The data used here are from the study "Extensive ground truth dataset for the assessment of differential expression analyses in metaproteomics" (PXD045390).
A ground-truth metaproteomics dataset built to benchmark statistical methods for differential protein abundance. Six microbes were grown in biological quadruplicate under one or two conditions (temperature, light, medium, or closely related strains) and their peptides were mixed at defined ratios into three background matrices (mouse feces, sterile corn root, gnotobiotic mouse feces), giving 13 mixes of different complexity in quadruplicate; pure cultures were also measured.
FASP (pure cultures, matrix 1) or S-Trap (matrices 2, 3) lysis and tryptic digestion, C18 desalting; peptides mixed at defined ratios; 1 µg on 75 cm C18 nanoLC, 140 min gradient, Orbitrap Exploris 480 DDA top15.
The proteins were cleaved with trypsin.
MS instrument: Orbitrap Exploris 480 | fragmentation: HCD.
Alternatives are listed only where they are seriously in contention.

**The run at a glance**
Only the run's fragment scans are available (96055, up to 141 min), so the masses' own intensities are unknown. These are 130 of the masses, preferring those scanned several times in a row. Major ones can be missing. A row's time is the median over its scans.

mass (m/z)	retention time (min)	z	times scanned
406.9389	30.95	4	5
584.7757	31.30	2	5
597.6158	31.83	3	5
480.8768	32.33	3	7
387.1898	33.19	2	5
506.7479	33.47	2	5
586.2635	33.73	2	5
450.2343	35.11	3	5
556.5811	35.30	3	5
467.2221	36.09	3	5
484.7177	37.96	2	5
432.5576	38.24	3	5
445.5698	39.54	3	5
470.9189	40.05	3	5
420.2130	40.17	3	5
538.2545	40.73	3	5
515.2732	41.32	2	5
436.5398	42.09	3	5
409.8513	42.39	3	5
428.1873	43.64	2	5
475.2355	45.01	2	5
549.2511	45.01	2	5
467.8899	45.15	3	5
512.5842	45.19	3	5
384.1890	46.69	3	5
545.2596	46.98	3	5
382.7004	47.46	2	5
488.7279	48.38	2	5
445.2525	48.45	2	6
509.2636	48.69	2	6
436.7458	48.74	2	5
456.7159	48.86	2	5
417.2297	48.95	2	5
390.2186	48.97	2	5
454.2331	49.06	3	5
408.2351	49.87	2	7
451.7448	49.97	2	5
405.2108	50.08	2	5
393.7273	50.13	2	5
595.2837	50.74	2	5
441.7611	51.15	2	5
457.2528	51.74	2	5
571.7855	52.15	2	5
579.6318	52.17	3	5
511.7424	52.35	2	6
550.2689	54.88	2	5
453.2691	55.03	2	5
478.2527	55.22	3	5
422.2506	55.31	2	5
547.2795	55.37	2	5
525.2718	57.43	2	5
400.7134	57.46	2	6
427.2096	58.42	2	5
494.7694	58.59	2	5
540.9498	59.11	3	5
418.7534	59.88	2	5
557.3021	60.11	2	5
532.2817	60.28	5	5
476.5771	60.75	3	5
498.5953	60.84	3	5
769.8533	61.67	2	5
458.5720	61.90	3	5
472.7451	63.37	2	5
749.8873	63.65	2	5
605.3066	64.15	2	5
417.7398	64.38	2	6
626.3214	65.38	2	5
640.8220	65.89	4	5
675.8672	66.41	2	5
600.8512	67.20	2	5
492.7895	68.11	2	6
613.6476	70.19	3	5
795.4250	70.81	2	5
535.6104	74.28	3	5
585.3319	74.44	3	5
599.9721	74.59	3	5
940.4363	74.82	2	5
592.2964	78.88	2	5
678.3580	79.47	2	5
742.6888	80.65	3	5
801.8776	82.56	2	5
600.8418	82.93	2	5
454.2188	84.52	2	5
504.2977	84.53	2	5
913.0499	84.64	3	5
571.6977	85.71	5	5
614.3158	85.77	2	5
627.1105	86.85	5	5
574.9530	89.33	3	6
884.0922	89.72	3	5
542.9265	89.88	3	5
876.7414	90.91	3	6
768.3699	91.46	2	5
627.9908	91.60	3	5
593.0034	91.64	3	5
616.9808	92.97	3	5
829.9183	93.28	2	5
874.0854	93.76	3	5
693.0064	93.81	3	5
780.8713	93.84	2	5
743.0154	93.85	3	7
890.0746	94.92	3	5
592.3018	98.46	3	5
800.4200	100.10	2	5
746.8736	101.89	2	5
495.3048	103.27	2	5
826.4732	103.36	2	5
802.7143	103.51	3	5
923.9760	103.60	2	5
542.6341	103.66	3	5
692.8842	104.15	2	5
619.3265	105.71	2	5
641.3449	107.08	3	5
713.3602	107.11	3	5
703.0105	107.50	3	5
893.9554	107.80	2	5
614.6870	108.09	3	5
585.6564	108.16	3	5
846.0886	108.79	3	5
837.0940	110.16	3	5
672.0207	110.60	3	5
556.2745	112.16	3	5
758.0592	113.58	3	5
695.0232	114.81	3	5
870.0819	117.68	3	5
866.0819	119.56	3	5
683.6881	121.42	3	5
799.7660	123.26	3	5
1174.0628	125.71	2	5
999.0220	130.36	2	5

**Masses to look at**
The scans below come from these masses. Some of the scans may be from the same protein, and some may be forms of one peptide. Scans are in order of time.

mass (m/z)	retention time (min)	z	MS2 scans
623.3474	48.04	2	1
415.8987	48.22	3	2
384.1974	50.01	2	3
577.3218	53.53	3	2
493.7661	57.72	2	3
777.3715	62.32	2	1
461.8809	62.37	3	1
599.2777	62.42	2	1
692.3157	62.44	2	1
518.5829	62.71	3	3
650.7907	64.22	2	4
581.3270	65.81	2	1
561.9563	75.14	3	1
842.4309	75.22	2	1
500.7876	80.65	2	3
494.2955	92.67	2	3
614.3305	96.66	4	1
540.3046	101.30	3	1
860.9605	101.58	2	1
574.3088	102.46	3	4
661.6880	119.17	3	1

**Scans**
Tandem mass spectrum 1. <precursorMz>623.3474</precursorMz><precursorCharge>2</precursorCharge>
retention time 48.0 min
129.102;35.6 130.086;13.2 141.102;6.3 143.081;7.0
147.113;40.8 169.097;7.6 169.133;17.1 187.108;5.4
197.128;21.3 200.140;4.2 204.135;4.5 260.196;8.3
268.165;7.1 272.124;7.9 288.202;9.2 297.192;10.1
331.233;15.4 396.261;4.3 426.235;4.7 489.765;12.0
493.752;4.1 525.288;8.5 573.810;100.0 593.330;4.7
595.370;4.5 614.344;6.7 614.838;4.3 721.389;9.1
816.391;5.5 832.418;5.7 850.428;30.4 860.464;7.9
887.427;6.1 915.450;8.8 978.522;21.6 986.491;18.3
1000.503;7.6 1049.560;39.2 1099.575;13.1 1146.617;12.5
Possible identities:
1. VPAKEQFDAIK	very high, 99%
Fragment annotation: 147.113: y1, 260.196: y2, 331.233: y3, 593.330: y5, 721.389: y6, 850.428: y7, 978.522: y8, 489.765: y8++, 1049.560: y9, 525.288: y9++, 1146.617: y10, 573.810: y10++, 197.128: b2, 268.165: b3, 396.261: b4, 915.450: b8, 986.491: b9, 493.752: b9++, 1099.575: b10, 129.102: y1-H2O, 130.086: y1-NH3, 832.418: y7-H2O, 169.133: a2, 614.344: p-H2O++, 141.102: int PA-CO, 169.097: int PA, 200.140: int AK, 297.192: int PAK, 426.235: int PAKE

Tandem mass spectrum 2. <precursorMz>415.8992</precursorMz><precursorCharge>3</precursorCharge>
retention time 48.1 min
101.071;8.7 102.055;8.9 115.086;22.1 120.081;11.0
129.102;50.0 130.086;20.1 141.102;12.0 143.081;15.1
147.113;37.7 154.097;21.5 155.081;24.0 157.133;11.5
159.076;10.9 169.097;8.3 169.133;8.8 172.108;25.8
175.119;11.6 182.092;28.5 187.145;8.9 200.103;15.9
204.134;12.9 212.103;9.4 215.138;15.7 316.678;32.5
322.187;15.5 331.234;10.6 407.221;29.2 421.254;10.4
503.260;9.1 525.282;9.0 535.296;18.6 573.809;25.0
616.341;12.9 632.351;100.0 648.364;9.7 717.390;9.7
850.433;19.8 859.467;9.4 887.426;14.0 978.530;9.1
Same neutral mass as scan 1, at another charge and at about the same time. The peaks in common include that scan's y1, y3, y7, y8, y9++ and y10++.
Possible identities:
1. VPAKEQFDAIK	very high, 99%
Fragment annotation: 147.113: y1, 331.234: y3, 850.433: y7, 978.530: y8, 525.282: y9++, 573.809: y10++, 129.102: y1-H2O, 130.086: y1-NH3, 169.133: a2, 101.071: immonium Q, 102.055: immonium E, 120.081: immonium F

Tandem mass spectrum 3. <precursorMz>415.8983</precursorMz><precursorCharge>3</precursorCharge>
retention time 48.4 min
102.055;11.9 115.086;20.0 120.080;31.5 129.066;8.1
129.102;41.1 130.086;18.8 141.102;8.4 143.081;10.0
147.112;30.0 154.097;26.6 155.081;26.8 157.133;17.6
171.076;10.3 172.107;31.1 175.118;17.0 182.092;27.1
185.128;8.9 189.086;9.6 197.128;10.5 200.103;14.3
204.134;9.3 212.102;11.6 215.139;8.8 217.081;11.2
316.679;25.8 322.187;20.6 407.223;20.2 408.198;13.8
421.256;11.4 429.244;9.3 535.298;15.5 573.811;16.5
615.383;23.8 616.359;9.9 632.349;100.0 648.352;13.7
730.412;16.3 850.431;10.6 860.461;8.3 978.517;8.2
Same precursor as scan 2 and at about the same time. Recurring here: that scan's y1, y7, y8 and y10++.
Possible identities:
1. VPAKEQFDAIK	very high, 99%
Fragment annotation: 147.112: y1, 850.431: y7, 978.517: y8, 573.811: y10++, 197.128: b2, 129.102: y1-H2O, 130.086: y1-NH3, 102.055: immonium E, 120.080: immonium F

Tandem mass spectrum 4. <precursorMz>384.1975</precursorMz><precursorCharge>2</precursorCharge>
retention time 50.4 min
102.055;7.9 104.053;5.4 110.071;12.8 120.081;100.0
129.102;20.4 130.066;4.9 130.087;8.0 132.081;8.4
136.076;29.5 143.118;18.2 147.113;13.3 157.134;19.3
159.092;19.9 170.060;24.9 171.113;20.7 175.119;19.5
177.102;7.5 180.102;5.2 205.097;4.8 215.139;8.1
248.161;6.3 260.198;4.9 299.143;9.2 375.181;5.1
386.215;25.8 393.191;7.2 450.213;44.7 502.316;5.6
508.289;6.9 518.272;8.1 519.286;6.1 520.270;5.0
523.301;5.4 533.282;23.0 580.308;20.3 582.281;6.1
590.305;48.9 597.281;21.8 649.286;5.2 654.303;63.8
Possible identities:
1. LGFGAM(+15.99)R	very high, 99%
Fragment annotation: 175.119: y1, 393.191: y3, 450.213: y4, 597.281: y5, 299.143: y5++, 654.303: y6, 171.113: b2, 375.181: y3-H2O, 386.215: y4-CH4SO, 533.282: y5-CH4SO, 590.305: y6-CH4SO, 143.118: a2, 177.102: int GF-CO, 205.097: int GF, 104.053: immonium M, 120.081: immonium F

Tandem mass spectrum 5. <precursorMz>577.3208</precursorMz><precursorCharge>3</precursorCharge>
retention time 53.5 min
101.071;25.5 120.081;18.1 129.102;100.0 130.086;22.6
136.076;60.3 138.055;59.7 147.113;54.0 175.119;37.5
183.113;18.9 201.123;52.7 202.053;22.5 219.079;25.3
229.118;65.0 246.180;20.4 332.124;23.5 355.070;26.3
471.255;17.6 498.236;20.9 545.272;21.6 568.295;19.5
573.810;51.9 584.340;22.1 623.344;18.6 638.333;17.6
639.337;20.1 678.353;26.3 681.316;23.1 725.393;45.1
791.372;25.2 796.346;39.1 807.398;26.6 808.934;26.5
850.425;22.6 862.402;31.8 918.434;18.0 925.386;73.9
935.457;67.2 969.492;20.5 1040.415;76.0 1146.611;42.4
Compared with scan 1, this peptide measures about 484.26 Da heavier. Shared peaks include scan 1's y1, y7, y10 and y10++.
Possible identities:
1. IDQKVPAKEQFDAIK	high, 90%
Fragment annotation: 147.113: y1, 850.425: y7, 1146.611: y10, 573.810: y10++, 623.344: y11++, 808.934: y14++, 229.118: b2, 584.340: b5, 129.102: y1-H2O, 130.086: y1-NH3, 201.123: a2, 471.255: int DQKV, 101.071: immonium Q, 120.081: immonium F

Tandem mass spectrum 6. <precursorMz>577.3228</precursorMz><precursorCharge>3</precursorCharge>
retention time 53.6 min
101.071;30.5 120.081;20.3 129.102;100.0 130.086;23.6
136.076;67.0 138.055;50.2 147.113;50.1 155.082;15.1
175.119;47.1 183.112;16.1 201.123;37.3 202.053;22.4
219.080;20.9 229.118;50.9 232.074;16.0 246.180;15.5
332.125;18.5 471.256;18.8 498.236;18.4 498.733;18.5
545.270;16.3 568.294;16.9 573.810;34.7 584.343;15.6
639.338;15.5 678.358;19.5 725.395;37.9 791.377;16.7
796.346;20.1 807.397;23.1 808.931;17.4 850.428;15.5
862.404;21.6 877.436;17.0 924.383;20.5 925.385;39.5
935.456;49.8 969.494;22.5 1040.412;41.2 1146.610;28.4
Same precursor as scan 5 and at about the same time. The peaks in common include scan 5's b2, b5, y1, y7, y10, y10++ and y14++.
Possible identities:
1. IDQKVPAKEQFDAIK	high, 90%
Fragment annotation: 147.113: y1, 850.428: y7, 1146.610: y10, 573.810: y10++, 808.931: y14++, 229.118: b2, 584.343: b5, 129.102: y1-H2O, 130.086: y1-NH3, 201.123: a2, 471.256: int DQKV, 101.071: immonium Q, 120.081: immonium F

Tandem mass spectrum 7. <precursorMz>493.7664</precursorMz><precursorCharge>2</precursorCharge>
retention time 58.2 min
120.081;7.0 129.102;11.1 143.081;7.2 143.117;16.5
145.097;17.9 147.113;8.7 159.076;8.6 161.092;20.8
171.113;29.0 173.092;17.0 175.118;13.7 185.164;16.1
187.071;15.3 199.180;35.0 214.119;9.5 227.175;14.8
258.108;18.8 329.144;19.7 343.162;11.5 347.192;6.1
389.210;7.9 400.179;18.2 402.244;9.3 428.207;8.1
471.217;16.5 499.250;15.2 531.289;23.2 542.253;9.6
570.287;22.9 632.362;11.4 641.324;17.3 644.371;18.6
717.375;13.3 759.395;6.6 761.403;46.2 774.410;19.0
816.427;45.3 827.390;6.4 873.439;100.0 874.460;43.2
Possible identities:
1. IGGDIEINR	very high, 99%
Fragment annotation: 175.118: y1, 402.244: y3, 531.289: y4, 644.371: y5, 759.395: y6, 873.439: y8, 171.113: b2, 343.162: b4, 143.117: a2

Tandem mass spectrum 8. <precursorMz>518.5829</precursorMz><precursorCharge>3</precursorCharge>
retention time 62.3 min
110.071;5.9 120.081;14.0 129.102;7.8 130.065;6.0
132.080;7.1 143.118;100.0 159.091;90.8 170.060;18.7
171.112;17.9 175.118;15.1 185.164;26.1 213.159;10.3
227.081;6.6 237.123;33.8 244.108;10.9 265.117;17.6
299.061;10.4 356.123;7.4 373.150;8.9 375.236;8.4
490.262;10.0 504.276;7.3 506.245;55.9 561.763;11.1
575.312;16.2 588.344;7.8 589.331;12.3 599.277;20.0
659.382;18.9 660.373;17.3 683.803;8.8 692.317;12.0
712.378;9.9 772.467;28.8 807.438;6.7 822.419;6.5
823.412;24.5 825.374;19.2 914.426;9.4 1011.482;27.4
Possible identities:
1. GIWGEPSDHAESIR	very high, 99%
Fragment annotation: 175.118: y1, 375.236: y3, 504.276: y4, 575.312: y5, 712.378: y6, 914.426: y8, 1011.482: y9, 506.245: y9++, 599.277: y11++, 692.317: y12++, 171.112: b2, 561.763: y10-H2O++, 683.803: y12-NH3++, 143.118: a2, 244.108: int WG, 373.150: int WGE, 110.071: immonium H, 159.091: immonium W

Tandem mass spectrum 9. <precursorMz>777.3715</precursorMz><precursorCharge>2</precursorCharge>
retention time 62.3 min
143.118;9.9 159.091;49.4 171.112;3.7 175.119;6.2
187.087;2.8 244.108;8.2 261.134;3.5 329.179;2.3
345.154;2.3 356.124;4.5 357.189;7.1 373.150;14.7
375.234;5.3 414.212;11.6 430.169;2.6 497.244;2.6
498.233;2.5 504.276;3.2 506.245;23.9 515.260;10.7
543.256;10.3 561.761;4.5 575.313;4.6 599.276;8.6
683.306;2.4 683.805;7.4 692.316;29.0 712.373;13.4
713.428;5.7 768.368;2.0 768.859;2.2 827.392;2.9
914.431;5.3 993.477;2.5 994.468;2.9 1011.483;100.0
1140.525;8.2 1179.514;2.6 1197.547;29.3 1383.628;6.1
The same neutral mass as scan 8, in a different charge state and at about the same time. The peaks in common include that scan's y4, y5, y6, y8, y9, y9++, y11++ and y12++.
Possible identities:
1. GIWGEPSDHAESIR	very high, 99%
Fragment annotation: 175.119: y1, 375.234: y3, 504.276: y4, 575.313: y5, 712.373: y6, 827.392: y7, 914.431: y8, 1011.483: y9, 506.245: y9++, 1140.525: y10, 1197.547: y11, 599.276: y11++, 1383.628: y12, 692.316: y12++, 171.112: b2, 357.189: b3, 414.212: b4, 543.256: b5, 1179.514: b11, 993.477: y9-H2O, 497.244: y9-H2O++, 561.761: y10-H2O++, 683.306: y12-H2O++, 683.805: y12-NH3++, 143.118: a2, 515.260: a5, 768.368: p-H2O++, 768.859: p-NH3++, 244.108: int WG, 373.150: int WGE, 159.091: immonium W

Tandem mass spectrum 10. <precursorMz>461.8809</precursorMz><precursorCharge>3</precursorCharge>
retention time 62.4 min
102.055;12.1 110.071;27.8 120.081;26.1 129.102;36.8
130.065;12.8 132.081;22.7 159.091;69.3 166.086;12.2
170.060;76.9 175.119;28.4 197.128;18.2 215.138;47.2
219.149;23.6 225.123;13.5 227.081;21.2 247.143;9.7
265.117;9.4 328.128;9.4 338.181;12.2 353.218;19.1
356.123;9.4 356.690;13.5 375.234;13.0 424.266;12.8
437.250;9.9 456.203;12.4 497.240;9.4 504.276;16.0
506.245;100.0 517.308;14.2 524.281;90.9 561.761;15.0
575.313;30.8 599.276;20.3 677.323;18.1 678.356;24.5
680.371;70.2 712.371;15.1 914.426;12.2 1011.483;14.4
Against scan 8, this peptide measures about 170.11 Da lighter. The peaks in common include scan 8's y3, y4, y5, y6, y8, y9, y9++ and y11++.
Possible identities:
1. WGEPSDHAESIR	very high, 99%
Fragment annotation: 175.119: y1, 375.234: y3, 504.276: y4, 575.313: y5, 712.371: y6, 356.690: y6++, 914.426: y8, 1011.483: y9, 506.245: y9++, 599.276: y11++, 497.240: y9-H2O++, 561.761: y10-H2O++, 456.203: p-NH3+++, 102.055: immonium E, 110.071: immonium H, 159.091: immonium W

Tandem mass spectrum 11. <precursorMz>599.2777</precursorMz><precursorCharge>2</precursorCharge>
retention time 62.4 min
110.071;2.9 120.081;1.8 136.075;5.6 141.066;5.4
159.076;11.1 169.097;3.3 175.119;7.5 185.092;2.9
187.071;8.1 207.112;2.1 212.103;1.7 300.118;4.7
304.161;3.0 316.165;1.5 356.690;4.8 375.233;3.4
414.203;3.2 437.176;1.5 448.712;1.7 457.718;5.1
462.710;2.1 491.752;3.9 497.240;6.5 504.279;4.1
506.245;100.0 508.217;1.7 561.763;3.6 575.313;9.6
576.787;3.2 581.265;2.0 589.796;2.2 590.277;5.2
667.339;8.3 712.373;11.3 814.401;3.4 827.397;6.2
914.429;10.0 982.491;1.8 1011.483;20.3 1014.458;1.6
Relative to scan 10, this peptide measures about 186.08 Da lighter. Shared peaks include that scan's y3, y4, y5, y6, y6++, y8, y9 and y9++.
Possible identities:
1. GEPSDHAESIR	very high, 99%
Fragment annotation: 175.119: y1, 375.233: y3, 504.279: y4, 575.313: y5, 712.373: y6, 356.690: y6++, 827.397: y7, 414.203: y7++, 914.429: y8, 457.718: y8++, 1011.483: y9, 506.245: y9++, 187.071: b2, 448.712: y8-H2O++, 497.240: y9-H2O++, 561.763: y10-H2O++, 159.076: a2, 590.277: p-H2O++, 185.092: int PS, 300.118: int PSD, 437.176: int PSDH, 508.217: int PSDHA, 110.071: immonium H

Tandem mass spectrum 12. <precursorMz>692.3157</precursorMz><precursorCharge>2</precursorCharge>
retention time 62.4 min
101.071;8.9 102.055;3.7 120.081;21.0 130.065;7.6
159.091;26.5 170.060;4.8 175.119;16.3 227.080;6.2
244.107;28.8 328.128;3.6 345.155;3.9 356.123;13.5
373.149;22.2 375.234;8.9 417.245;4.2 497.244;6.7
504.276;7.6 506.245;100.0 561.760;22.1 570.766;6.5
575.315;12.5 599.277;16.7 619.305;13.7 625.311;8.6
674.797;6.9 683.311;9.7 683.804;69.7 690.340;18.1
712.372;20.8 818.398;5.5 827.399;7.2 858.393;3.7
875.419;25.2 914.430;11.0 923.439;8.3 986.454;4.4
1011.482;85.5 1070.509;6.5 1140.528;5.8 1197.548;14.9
Same neutral mass as scan 10, in a different charge state and at about the same time. Recurring here: scan 10's y3, y4, y5, y6, y8, y9, y9++ and y11++.
Possible identities:
1. WGEPSDHAESIR	very high, 99%
Fragment annotation: 175.119: y1, 375.234: y3, 504.276: y4, 575.315: y5, 712.372: y6, 827.399: y7, 914.430: y8, 1011.482: y9, 506.245: y9++, 1140.528: y10, 570.766: y10++, 1197.548: y11, 599.277: y11++, 244.107: b2, 373.149: b3, 497.244: y9-H2O++, 561.760: y10-H2O++, 345.155: a3, 683.311: p-H2O++, 683.804: p-NH3++, 102.055: immonium E, 159.091: immonium W

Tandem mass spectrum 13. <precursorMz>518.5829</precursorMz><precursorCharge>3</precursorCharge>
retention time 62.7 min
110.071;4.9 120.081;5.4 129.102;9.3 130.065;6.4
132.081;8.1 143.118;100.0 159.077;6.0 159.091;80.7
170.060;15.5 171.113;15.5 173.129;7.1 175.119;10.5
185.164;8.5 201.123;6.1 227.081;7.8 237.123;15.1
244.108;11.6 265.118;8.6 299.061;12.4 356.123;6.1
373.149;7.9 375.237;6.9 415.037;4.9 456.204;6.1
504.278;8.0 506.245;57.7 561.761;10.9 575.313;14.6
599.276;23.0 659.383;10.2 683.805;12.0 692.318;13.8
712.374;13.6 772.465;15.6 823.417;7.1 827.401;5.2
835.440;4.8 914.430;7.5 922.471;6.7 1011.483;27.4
Same precursor as scan 8 and at about the same time. Shared peaks include scan 8's y4, y5, y6, y8, y9, y9++, y11++ and y12++.
Possible identities:
1. GIWGEPSDHAESIR	very high, 99%
Fragment annotation: 175.119: y1, 375.237: y3, 504.278: y4, 575.313: y5, 712.374: y6, 827.401: y7, 914.430: y8, 1011.483: y9, 506.245: y9++, 599.276: y11++, 692.318: y12++, 171.113: b2, 561.761: y10-H2O++, 683.805: y12-NH3++, 143.118: a2, 173.129: int SI-CO, 201.123: int SI, 244.108: int WG, 373.149: int WGE, 110.071: immonium H, 159.091: immonium W

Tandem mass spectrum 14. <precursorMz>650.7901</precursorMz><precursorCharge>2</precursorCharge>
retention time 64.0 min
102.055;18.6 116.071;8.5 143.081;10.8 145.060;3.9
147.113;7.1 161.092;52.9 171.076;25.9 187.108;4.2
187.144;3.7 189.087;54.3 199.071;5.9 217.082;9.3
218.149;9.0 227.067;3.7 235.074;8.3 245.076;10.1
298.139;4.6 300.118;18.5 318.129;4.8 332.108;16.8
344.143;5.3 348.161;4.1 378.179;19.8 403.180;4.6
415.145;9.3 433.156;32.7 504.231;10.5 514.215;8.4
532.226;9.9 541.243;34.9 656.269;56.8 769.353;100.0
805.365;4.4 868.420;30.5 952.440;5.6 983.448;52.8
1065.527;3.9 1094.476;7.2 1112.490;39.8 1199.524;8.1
Possible identities:
1. TSEDVLDYC(+57.02)AK	very high, 99%
Fragment annotation: 147.113: y1, 218.149: y2, 378.179: y3, 541.243: y4, 656.269: y5, 769.353: y6, 868.420: y7, 983.448: y8, 1112.490: y9, 1199.524: y10, 189.087: b2, 318.129: b3, 433.156: b4, 532.226: b5, 1094.476: y9-H2O, 171.076: b2-H2O, 300.118: b3-H2O, 415.145: b4-H2O, 514.215: b5-H2O, 161.092: a2, 504.231: a5, 199.071: int SE-H2O, 217.082: int SE, 227.067: int ED-H2O, 245.076: int ED, 332.108: int SED, 344.143: int EDV, 102.055: immonium E

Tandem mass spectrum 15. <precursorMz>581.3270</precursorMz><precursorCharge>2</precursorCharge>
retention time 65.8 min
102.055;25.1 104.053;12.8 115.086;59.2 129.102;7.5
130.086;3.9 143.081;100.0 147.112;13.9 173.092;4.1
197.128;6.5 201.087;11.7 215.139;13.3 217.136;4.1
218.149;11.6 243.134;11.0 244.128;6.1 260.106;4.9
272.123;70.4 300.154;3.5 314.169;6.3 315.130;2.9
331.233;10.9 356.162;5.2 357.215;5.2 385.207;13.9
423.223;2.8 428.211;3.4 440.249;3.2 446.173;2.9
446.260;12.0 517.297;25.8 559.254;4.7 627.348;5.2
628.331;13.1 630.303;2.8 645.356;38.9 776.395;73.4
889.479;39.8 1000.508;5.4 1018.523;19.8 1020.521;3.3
Possible identities:
1. AASRMKADLAK	high, 85%
2. other	very low, 15%
Fragment annotation: 147.112: y1, 218.149: y2, 331.233: y3, 446.260: y4, 517.297: y5, 143.081: b2, 129.102: y1-H2O, 130.086: y1-NH3, 314.169: b6-H2O++, 115.086: a2, 300.154: int ADL, 104.053: immonium M

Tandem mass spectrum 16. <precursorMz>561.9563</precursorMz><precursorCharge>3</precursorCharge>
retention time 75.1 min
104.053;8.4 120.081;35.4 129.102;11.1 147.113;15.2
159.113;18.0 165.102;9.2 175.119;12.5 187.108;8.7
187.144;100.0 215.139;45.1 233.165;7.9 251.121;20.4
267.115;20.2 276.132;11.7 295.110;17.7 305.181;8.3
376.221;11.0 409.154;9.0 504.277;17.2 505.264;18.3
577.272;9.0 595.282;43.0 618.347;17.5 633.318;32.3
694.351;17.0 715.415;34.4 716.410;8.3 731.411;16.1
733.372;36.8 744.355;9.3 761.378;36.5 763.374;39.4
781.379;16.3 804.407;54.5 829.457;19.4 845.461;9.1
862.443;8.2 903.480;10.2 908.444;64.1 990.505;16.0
Possible identities:
1. HAGLSEVSVADIEAASK	very high, 99%
Fragment annotation: 147.113: y1, 305.181: y3, 376.221: y4, 505.264: y5, 618.347: y6, 733.372: y7, 804.407: y8, 903.480: y9, 990.505: y10, 595.282: b6, 694.351: b7, 781.379: b8, 129.102: y1-H2O, 577.272: b6-H2O, 763.374: b8-H2O, 862.443: b9-H2O

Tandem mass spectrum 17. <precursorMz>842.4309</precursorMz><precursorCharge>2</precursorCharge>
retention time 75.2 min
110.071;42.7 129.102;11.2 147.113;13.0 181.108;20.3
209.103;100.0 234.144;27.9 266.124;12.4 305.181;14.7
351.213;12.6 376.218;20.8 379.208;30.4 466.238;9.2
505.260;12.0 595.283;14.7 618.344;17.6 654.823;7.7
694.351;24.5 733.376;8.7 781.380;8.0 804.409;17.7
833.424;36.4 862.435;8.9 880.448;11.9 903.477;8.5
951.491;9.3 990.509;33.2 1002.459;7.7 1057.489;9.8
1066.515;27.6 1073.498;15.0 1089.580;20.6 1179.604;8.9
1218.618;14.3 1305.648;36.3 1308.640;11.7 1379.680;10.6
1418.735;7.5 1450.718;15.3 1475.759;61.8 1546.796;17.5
The same neutral mass as scan 16, at another charge and at about the same time. Shared peaks include scan 16's y3, y4, y5, y6, y7, y8, y9 and y10.
Possible identities:
1. HAGLSEVSVADIEAASK	very high, 99%
Fragment annotation: 147.113: y1, 234.144: y2, 305.181: y3, 376.218: y4, 505.260: y5, 618.344: y6, 733.376: y7, 804.409: y8, 903.477: y9, 990.509: y10, 1089.580: y11, 1218.618: y12, 1305.648: y13, 1418.735: y14, 1475.759: y15, 1546.796: y16, 209.103: b2, 266.124: b3, 379.208: b4, 466.238: b5, 595.283: b6, 694.351: b7, 781.380: b8, 880.448: b9, 951.491: b10, 1066.515: b11, 1179.604: b12, 1308.640: b13, 654.823: b13++, 1379.680: b14, 1450.718: b15, 129.102: y1-H2O, 862.435: b9-H2O, 181.108: a2, 351.213: a4, 833.424: p-H2O++, 110.071: immonium H

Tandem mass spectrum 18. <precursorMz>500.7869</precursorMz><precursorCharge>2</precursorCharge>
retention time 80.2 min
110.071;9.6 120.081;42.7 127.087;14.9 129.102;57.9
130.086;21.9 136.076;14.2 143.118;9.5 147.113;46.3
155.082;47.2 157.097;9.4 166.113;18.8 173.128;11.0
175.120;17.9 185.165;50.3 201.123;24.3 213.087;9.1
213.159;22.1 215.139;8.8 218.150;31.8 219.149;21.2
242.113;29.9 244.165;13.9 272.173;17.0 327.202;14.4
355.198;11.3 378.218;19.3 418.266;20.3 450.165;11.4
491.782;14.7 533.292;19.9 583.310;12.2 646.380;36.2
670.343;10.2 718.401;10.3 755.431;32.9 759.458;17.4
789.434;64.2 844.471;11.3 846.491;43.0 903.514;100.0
Possible identities:
1. PGSLLDSIAK	very high, 99%
Fragment annotation: 147.113: y1, 218.150: y2, 418.266: y4, 533.292: y5, 646.380: y6, 759.458: y7, 846.491: y8, 903.514: y9, 155.082: b2, 242.113: b3, 355.198: b4, 583.310: b6, 670.343: b7, 129.102: y1-H2O, 130.086: y1-NH3, 201.123: y2-NH3, 127.087: a2, 327.202: a4, 491.782: p-H2O++

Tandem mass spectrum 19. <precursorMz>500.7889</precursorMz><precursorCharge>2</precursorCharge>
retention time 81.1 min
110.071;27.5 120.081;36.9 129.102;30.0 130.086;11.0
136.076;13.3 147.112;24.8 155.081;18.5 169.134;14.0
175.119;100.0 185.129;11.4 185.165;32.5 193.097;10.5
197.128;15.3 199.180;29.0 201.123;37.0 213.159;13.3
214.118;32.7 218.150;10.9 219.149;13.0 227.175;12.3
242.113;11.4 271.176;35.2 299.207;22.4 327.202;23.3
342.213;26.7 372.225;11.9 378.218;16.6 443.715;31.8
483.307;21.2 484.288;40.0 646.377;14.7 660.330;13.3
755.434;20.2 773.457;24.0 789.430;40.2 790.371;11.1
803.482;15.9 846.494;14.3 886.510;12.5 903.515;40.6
The same precursor as scan 18. Recurring here: that scan's b2, b3, y1, y2, y6, y8 and y9.
Possible identities:
1. PGSLLDSIAK	very high, 99%
Fragment annotation: 147.112: y1, 218.150: y2, 646.377: y6, 846.494: y8, 903.515: y9, 155.081: b2, 242.113: b3, 129.102: y1-H2O, 130.086: y1-NH3, 201.123: y2-NH3, 214.118: a3

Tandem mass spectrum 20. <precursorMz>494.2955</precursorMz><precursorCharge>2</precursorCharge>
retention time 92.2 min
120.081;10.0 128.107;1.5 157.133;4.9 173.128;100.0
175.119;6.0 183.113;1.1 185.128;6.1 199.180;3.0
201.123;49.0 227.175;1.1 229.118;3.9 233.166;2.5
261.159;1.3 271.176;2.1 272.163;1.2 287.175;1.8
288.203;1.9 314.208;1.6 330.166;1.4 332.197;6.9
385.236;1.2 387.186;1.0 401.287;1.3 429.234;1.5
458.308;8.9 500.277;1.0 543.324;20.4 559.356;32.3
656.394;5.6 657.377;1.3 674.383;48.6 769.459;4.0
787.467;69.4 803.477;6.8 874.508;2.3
Possible identities:
1. SLLDTGLIR	very high, 99%
Fragment annotation: 175.119: y1, 288.203: y2, 401.287: y3, 458.308: y4, 559.356: y5, 674.383: y6, 787.467: y7, 201.123: b2, 314.208: b3, 429.234: b4, 271.176: y2-NH3, 769.459: y7-H2O, 385.236: y7-H2O++, 183.113: b2-H2O, 173.128: a2, 199.180: int LL-CO, 227.175: int LL, 229.118: int LD, 330.166: int LDT, 387.186: int LDTG

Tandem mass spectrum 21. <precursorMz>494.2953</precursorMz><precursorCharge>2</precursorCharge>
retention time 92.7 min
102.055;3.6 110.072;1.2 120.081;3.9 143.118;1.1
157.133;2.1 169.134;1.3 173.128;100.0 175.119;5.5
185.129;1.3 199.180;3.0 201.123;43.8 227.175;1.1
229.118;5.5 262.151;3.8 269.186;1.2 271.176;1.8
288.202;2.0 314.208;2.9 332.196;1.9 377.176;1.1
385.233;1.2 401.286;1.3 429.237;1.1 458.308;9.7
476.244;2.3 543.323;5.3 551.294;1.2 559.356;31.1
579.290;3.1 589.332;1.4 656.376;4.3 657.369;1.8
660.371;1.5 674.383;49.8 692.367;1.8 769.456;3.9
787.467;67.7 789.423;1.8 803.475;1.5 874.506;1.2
Same precursor as scan 20 and at about the same time. The peaks in common include that scan's b4, y1, y2, y3, y4, y5, y6 and y7.
Possible identities:
1. SLLDTGLIR	very high, 99%
Fragment annotation: 175.119: y1, 288.202: y2, 401.286: y3, 458.308: y4, 559.356: y5, 674.383: y6, 787.467: y7, 201.123: b2, 314.208: b3, 429.237: b4, 271.176: y2-NH3, 656.376: y6-H2O, 769.456: y7-H2O, 385.233: y7-H2O++, 173.128: a2, 199.180: int LL-CO, 227.175: int LL, 229.118: int LD

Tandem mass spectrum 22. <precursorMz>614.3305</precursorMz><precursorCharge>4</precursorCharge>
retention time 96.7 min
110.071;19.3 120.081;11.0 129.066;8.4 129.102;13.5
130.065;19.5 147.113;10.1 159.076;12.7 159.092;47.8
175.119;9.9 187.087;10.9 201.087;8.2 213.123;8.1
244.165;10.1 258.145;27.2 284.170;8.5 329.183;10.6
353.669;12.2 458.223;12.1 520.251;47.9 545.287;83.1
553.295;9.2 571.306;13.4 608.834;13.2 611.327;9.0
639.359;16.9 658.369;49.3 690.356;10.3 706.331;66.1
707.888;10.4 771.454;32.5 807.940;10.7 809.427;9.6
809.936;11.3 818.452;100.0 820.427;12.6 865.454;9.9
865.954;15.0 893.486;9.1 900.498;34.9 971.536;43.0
Possible identities:
1. HGPDIWLPVGRPEYLIQQAHK	high, 90%
Fragment annotation: 147.113: y1, 284.170: y2, 611.327: y5, 818.452: y14++, 520.251: b5, 706.331: b6, 353.669: b6++, 865.954: b15++, 129.102: y1-H2O, 809.936: y14-NH3++, 110.071: immonium H, 159.092: immonium W

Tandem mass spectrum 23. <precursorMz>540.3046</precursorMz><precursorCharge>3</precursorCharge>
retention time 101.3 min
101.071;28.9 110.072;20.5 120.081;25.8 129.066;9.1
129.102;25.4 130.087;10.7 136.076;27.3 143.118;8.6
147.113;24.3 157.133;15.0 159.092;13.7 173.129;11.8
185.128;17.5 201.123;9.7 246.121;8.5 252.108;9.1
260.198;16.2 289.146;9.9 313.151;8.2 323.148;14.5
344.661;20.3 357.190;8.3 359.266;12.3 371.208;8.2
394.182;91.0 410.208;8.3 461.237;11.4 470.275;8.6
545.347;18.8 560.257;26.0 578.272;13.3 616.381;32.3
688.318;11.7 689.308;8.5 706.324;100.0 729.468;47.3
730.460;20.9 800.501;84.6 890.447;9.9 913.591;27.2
Possible identities:
1. HNAAPSQIALAWVLK	very high, 99%
Fragment annotation: 147.113: y1, 260.198: y2, 359.266: y3, 545.347: y4, 616.381: y5, 729.468: y6, 800.501: y7, 913.591: y8, 252.108: b2, 323.148: b3, 394.182: b4, 246.121: b5++, 578.272: b6, 706.324: b7, 410.208: b8++, 890.447: b9, 129.102: y1-H2O, 130.087: y1-NH3, 560.257: b6-H2O, 688.318: b7-H2O, 689.308: b7-NH3, 344.661: b7-H2O++, 157.133: int IA-CO, 185.128: int IA, 313.151: int PSQ, 357.190: int AWV, 371.208: int LAW, 470.275: int LAWV, 101.071: immonium Q, 110.072: immonium H, 159.092: immonium W

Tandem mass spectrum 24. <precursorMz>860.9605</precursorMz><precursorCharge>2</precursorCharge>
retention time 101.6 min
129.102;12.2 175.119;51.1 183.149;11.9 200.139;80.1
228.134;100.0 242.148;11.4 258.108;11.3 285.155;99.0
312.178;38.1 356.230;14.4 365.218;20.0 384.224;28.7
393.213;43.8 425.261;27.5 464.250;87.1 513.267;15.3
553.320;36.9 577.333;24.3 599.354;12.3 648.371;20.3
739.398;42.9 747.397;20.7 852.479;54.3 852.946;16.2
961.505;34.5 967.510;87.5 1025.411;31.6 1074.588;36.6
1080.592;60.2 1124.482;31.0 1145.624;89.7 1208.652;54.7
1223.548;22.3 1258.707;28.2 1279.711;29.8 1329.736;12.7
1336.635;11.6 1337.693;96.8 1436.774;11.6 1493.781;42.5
Possible identities:
1. NLGVEQIDLWQLHR	very high, 99%
Fragment annotation: 175.119: y1, 312.178: y2, 425.261: y3, 553.320: y4, 739.398: y5, 852.479: y6, 967.510: y7, 1080.592: y8, 1208.652: y9, 1337.693: y10, 1436.774: y11, 1493.781: y12, 747.397: y12++, 228.134: b2, 285.155: b3, 384.224: b4, 513.267: b5, 200.139: a2, 356.230: a4, 242.148: int QI, 258.108: int EQ
Probably co-isolated: FPAALVVGEEAYDADR (2+), giving 599.354: b6, 1025.411: y9, 1124.482: y10, 1223.548: y11, 1336.635: y12

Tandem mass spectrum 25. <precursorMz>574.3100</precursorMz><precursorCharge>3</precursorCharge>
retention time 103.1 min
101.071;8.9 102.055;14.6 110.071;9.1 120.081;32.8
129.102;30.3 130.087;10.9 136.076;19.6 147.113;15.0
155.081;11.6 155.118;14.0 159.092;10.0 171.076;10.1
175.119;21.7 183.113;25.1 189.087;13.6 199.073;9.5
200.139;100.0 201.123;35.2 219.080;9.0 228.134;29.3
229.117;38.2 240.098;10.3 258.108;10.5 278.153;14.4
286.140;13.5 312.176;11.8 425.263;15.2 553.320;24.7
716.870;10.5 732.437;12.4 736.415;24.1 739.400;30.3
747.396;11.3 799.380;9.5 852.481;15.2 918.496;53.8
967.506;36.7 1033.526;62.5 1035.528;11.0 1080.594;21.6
The same neutral mass as scan 24, in a different charge state, but 2 min later. Recurring here: scan 24's y2, y3, y4, y5, y6, y7, y8 and y12++.
Possible identities:
1. NLGVEQIDLWQLHR	very high, 99%
Fragment annotation: 175.119: y1, 312.176: y2, 425.263: y3, 553.320: y4, 739.400: y5, 852.481: y6, 967.506: y7, 1080.594: y8, 747.396: y12++, 228.134: b2, 200.139: a2, 286.140: int GVE, 101.071: immonium Q, 102.055: immonium E, 110.071: immonium H, 159.092: immonium W

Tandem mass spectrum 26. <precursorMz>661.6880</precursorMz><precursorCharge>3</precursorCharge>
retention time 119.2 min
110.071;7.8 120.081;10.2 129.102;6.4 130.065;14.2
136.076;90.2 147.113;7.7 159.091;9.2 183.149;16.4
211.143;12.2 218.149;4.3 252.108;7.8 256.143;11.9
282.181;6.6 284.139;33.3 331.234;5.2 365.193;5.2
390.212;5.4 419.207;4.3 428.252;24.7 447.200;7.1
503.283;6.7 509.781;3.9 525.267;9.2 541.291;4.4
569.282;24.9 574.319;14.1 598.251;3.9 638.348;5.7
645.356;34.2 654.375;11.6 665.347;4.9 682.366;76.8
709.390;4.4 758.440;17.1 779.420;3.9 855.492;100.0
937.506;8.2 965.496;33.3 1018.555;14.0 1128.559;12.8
Possible identities:
1. HNIGFIPWYPLAAGDLAK	very high, 99%
Fragment annotation: 147.113: y1, 218.149: y2, 331.234: y3, 503.283: y5, 574.319: y6, 645.356: y7, 758.440: y8, 855.492: y9, 428.252: y9++, 1018.555: y10, 509.781: y10++, 252.108: b2, 365.193: b3, 569.282: b5, 682.366: b6, 779.420: b7, 390.212: b7++, 965.496: b8, 1128.559: b9, 129.102: y1-H2O, 541.291: a5, 654.375: a6, 937.506: a8, 183.149: int IP-CO, 211.143: int IP, 256.143: int PW-CO, 282.181: int PLA, 284.139: int PW, 447.200: int PWY, 525.267: int PLAAGD, 110.071: immonium H, 120.081: immonium F, 136.076: immonium Y, 159.091: immonium W

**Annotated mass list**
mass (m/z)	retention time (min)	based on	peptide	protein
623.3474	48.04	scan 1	VPAKEQFDAIK	Aldo-keto reductase (Q1MM35)
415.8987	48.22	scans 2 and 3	VPAKEQFDAIK	Aldo-keto reductase (Q1MM35)
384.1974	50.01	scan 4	LGFGAM(+15.99)R	Aldo-keto reductase (Q1MM35)
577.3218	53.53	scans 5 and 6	IDQKVPAKEQFDAIK	Aldo-keto reductase (Q1MM35)
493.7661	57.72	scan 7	IGGDIEINR	Aldo-keto reductase (Q1MM35)
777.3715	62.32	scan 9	GIWGEPSDHAESIR	Aldo-keto reductase (Q1MM35)
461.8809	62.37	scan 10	WGEPSDHAESIR	Aldo-keto reductase (Q1MM35)
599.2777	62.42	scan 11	GEPSDHAESIR	Aldo-keto reductase (Q1MM35)
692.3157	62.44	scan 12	WGEPSDHAESIR	Aldo-keto reductase (Q1MM35)
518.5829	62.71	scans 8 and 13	GIWGEPSDHAESIR	Aldo-keto reductase (Q1MM35)
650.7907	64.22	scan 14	TSEDVLDYC(+57.02)AK	Aldo-keto reductase (Q1MM35)
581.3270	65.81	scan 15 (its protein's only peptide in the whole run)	AASRMKADLAK	MSP domain-containing protein (A0A2K3CVW0) (rests on one peptide)
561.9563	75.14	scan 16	HAGLSEVSVADIEAASK	Aldo-keto reductase (Q1MM35)
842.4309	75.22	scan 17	HAGLSEVSVADIEAASK	Aldo-keto reductase (Q1MM35)
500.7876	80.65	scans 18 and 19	PGSLLDSIAK	Aldo-keto reductase (Q1MM35)
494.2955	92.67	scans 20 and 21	SLLDTGLIR	Aldo-keto reductase (Q1MM35)
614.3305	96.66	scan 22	HGPDIWLPVGRPEYLIQQAHK	Aldo-keto reductase (Q1MM35)
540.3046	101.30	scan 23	HNAAPSQIALAWVLK	Aldo-keto reductase (Q1MM35)
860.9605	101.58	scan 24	NLGVEQIDLWQLHR	Aldo-keto reductase (Q1MM35)
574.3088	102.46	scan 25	NLGVEQIDLWQLHR	Aldo-keto reductase (Q1MM35)
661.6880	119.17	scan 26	HNIGFIPWYPLAAGDLAK	Aldo-keto reductase (Q1MM35)

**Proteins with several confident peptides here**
- Scans 1, 2, 3, 4, 5, 6, 7, 8, 9, 10, 11, 12, 13, 14, 16, 17, 18, 19, 20, 21, 22, 23, 24, 25 and 26: 15 peptides of Aldo-keto reductase (RL0474, Q1MM35, Rhizobium johnstonii). These scans cover residues 19-34, 39-52, 102-122, 126-180, 197-235 and 237-251 of its 298 residues.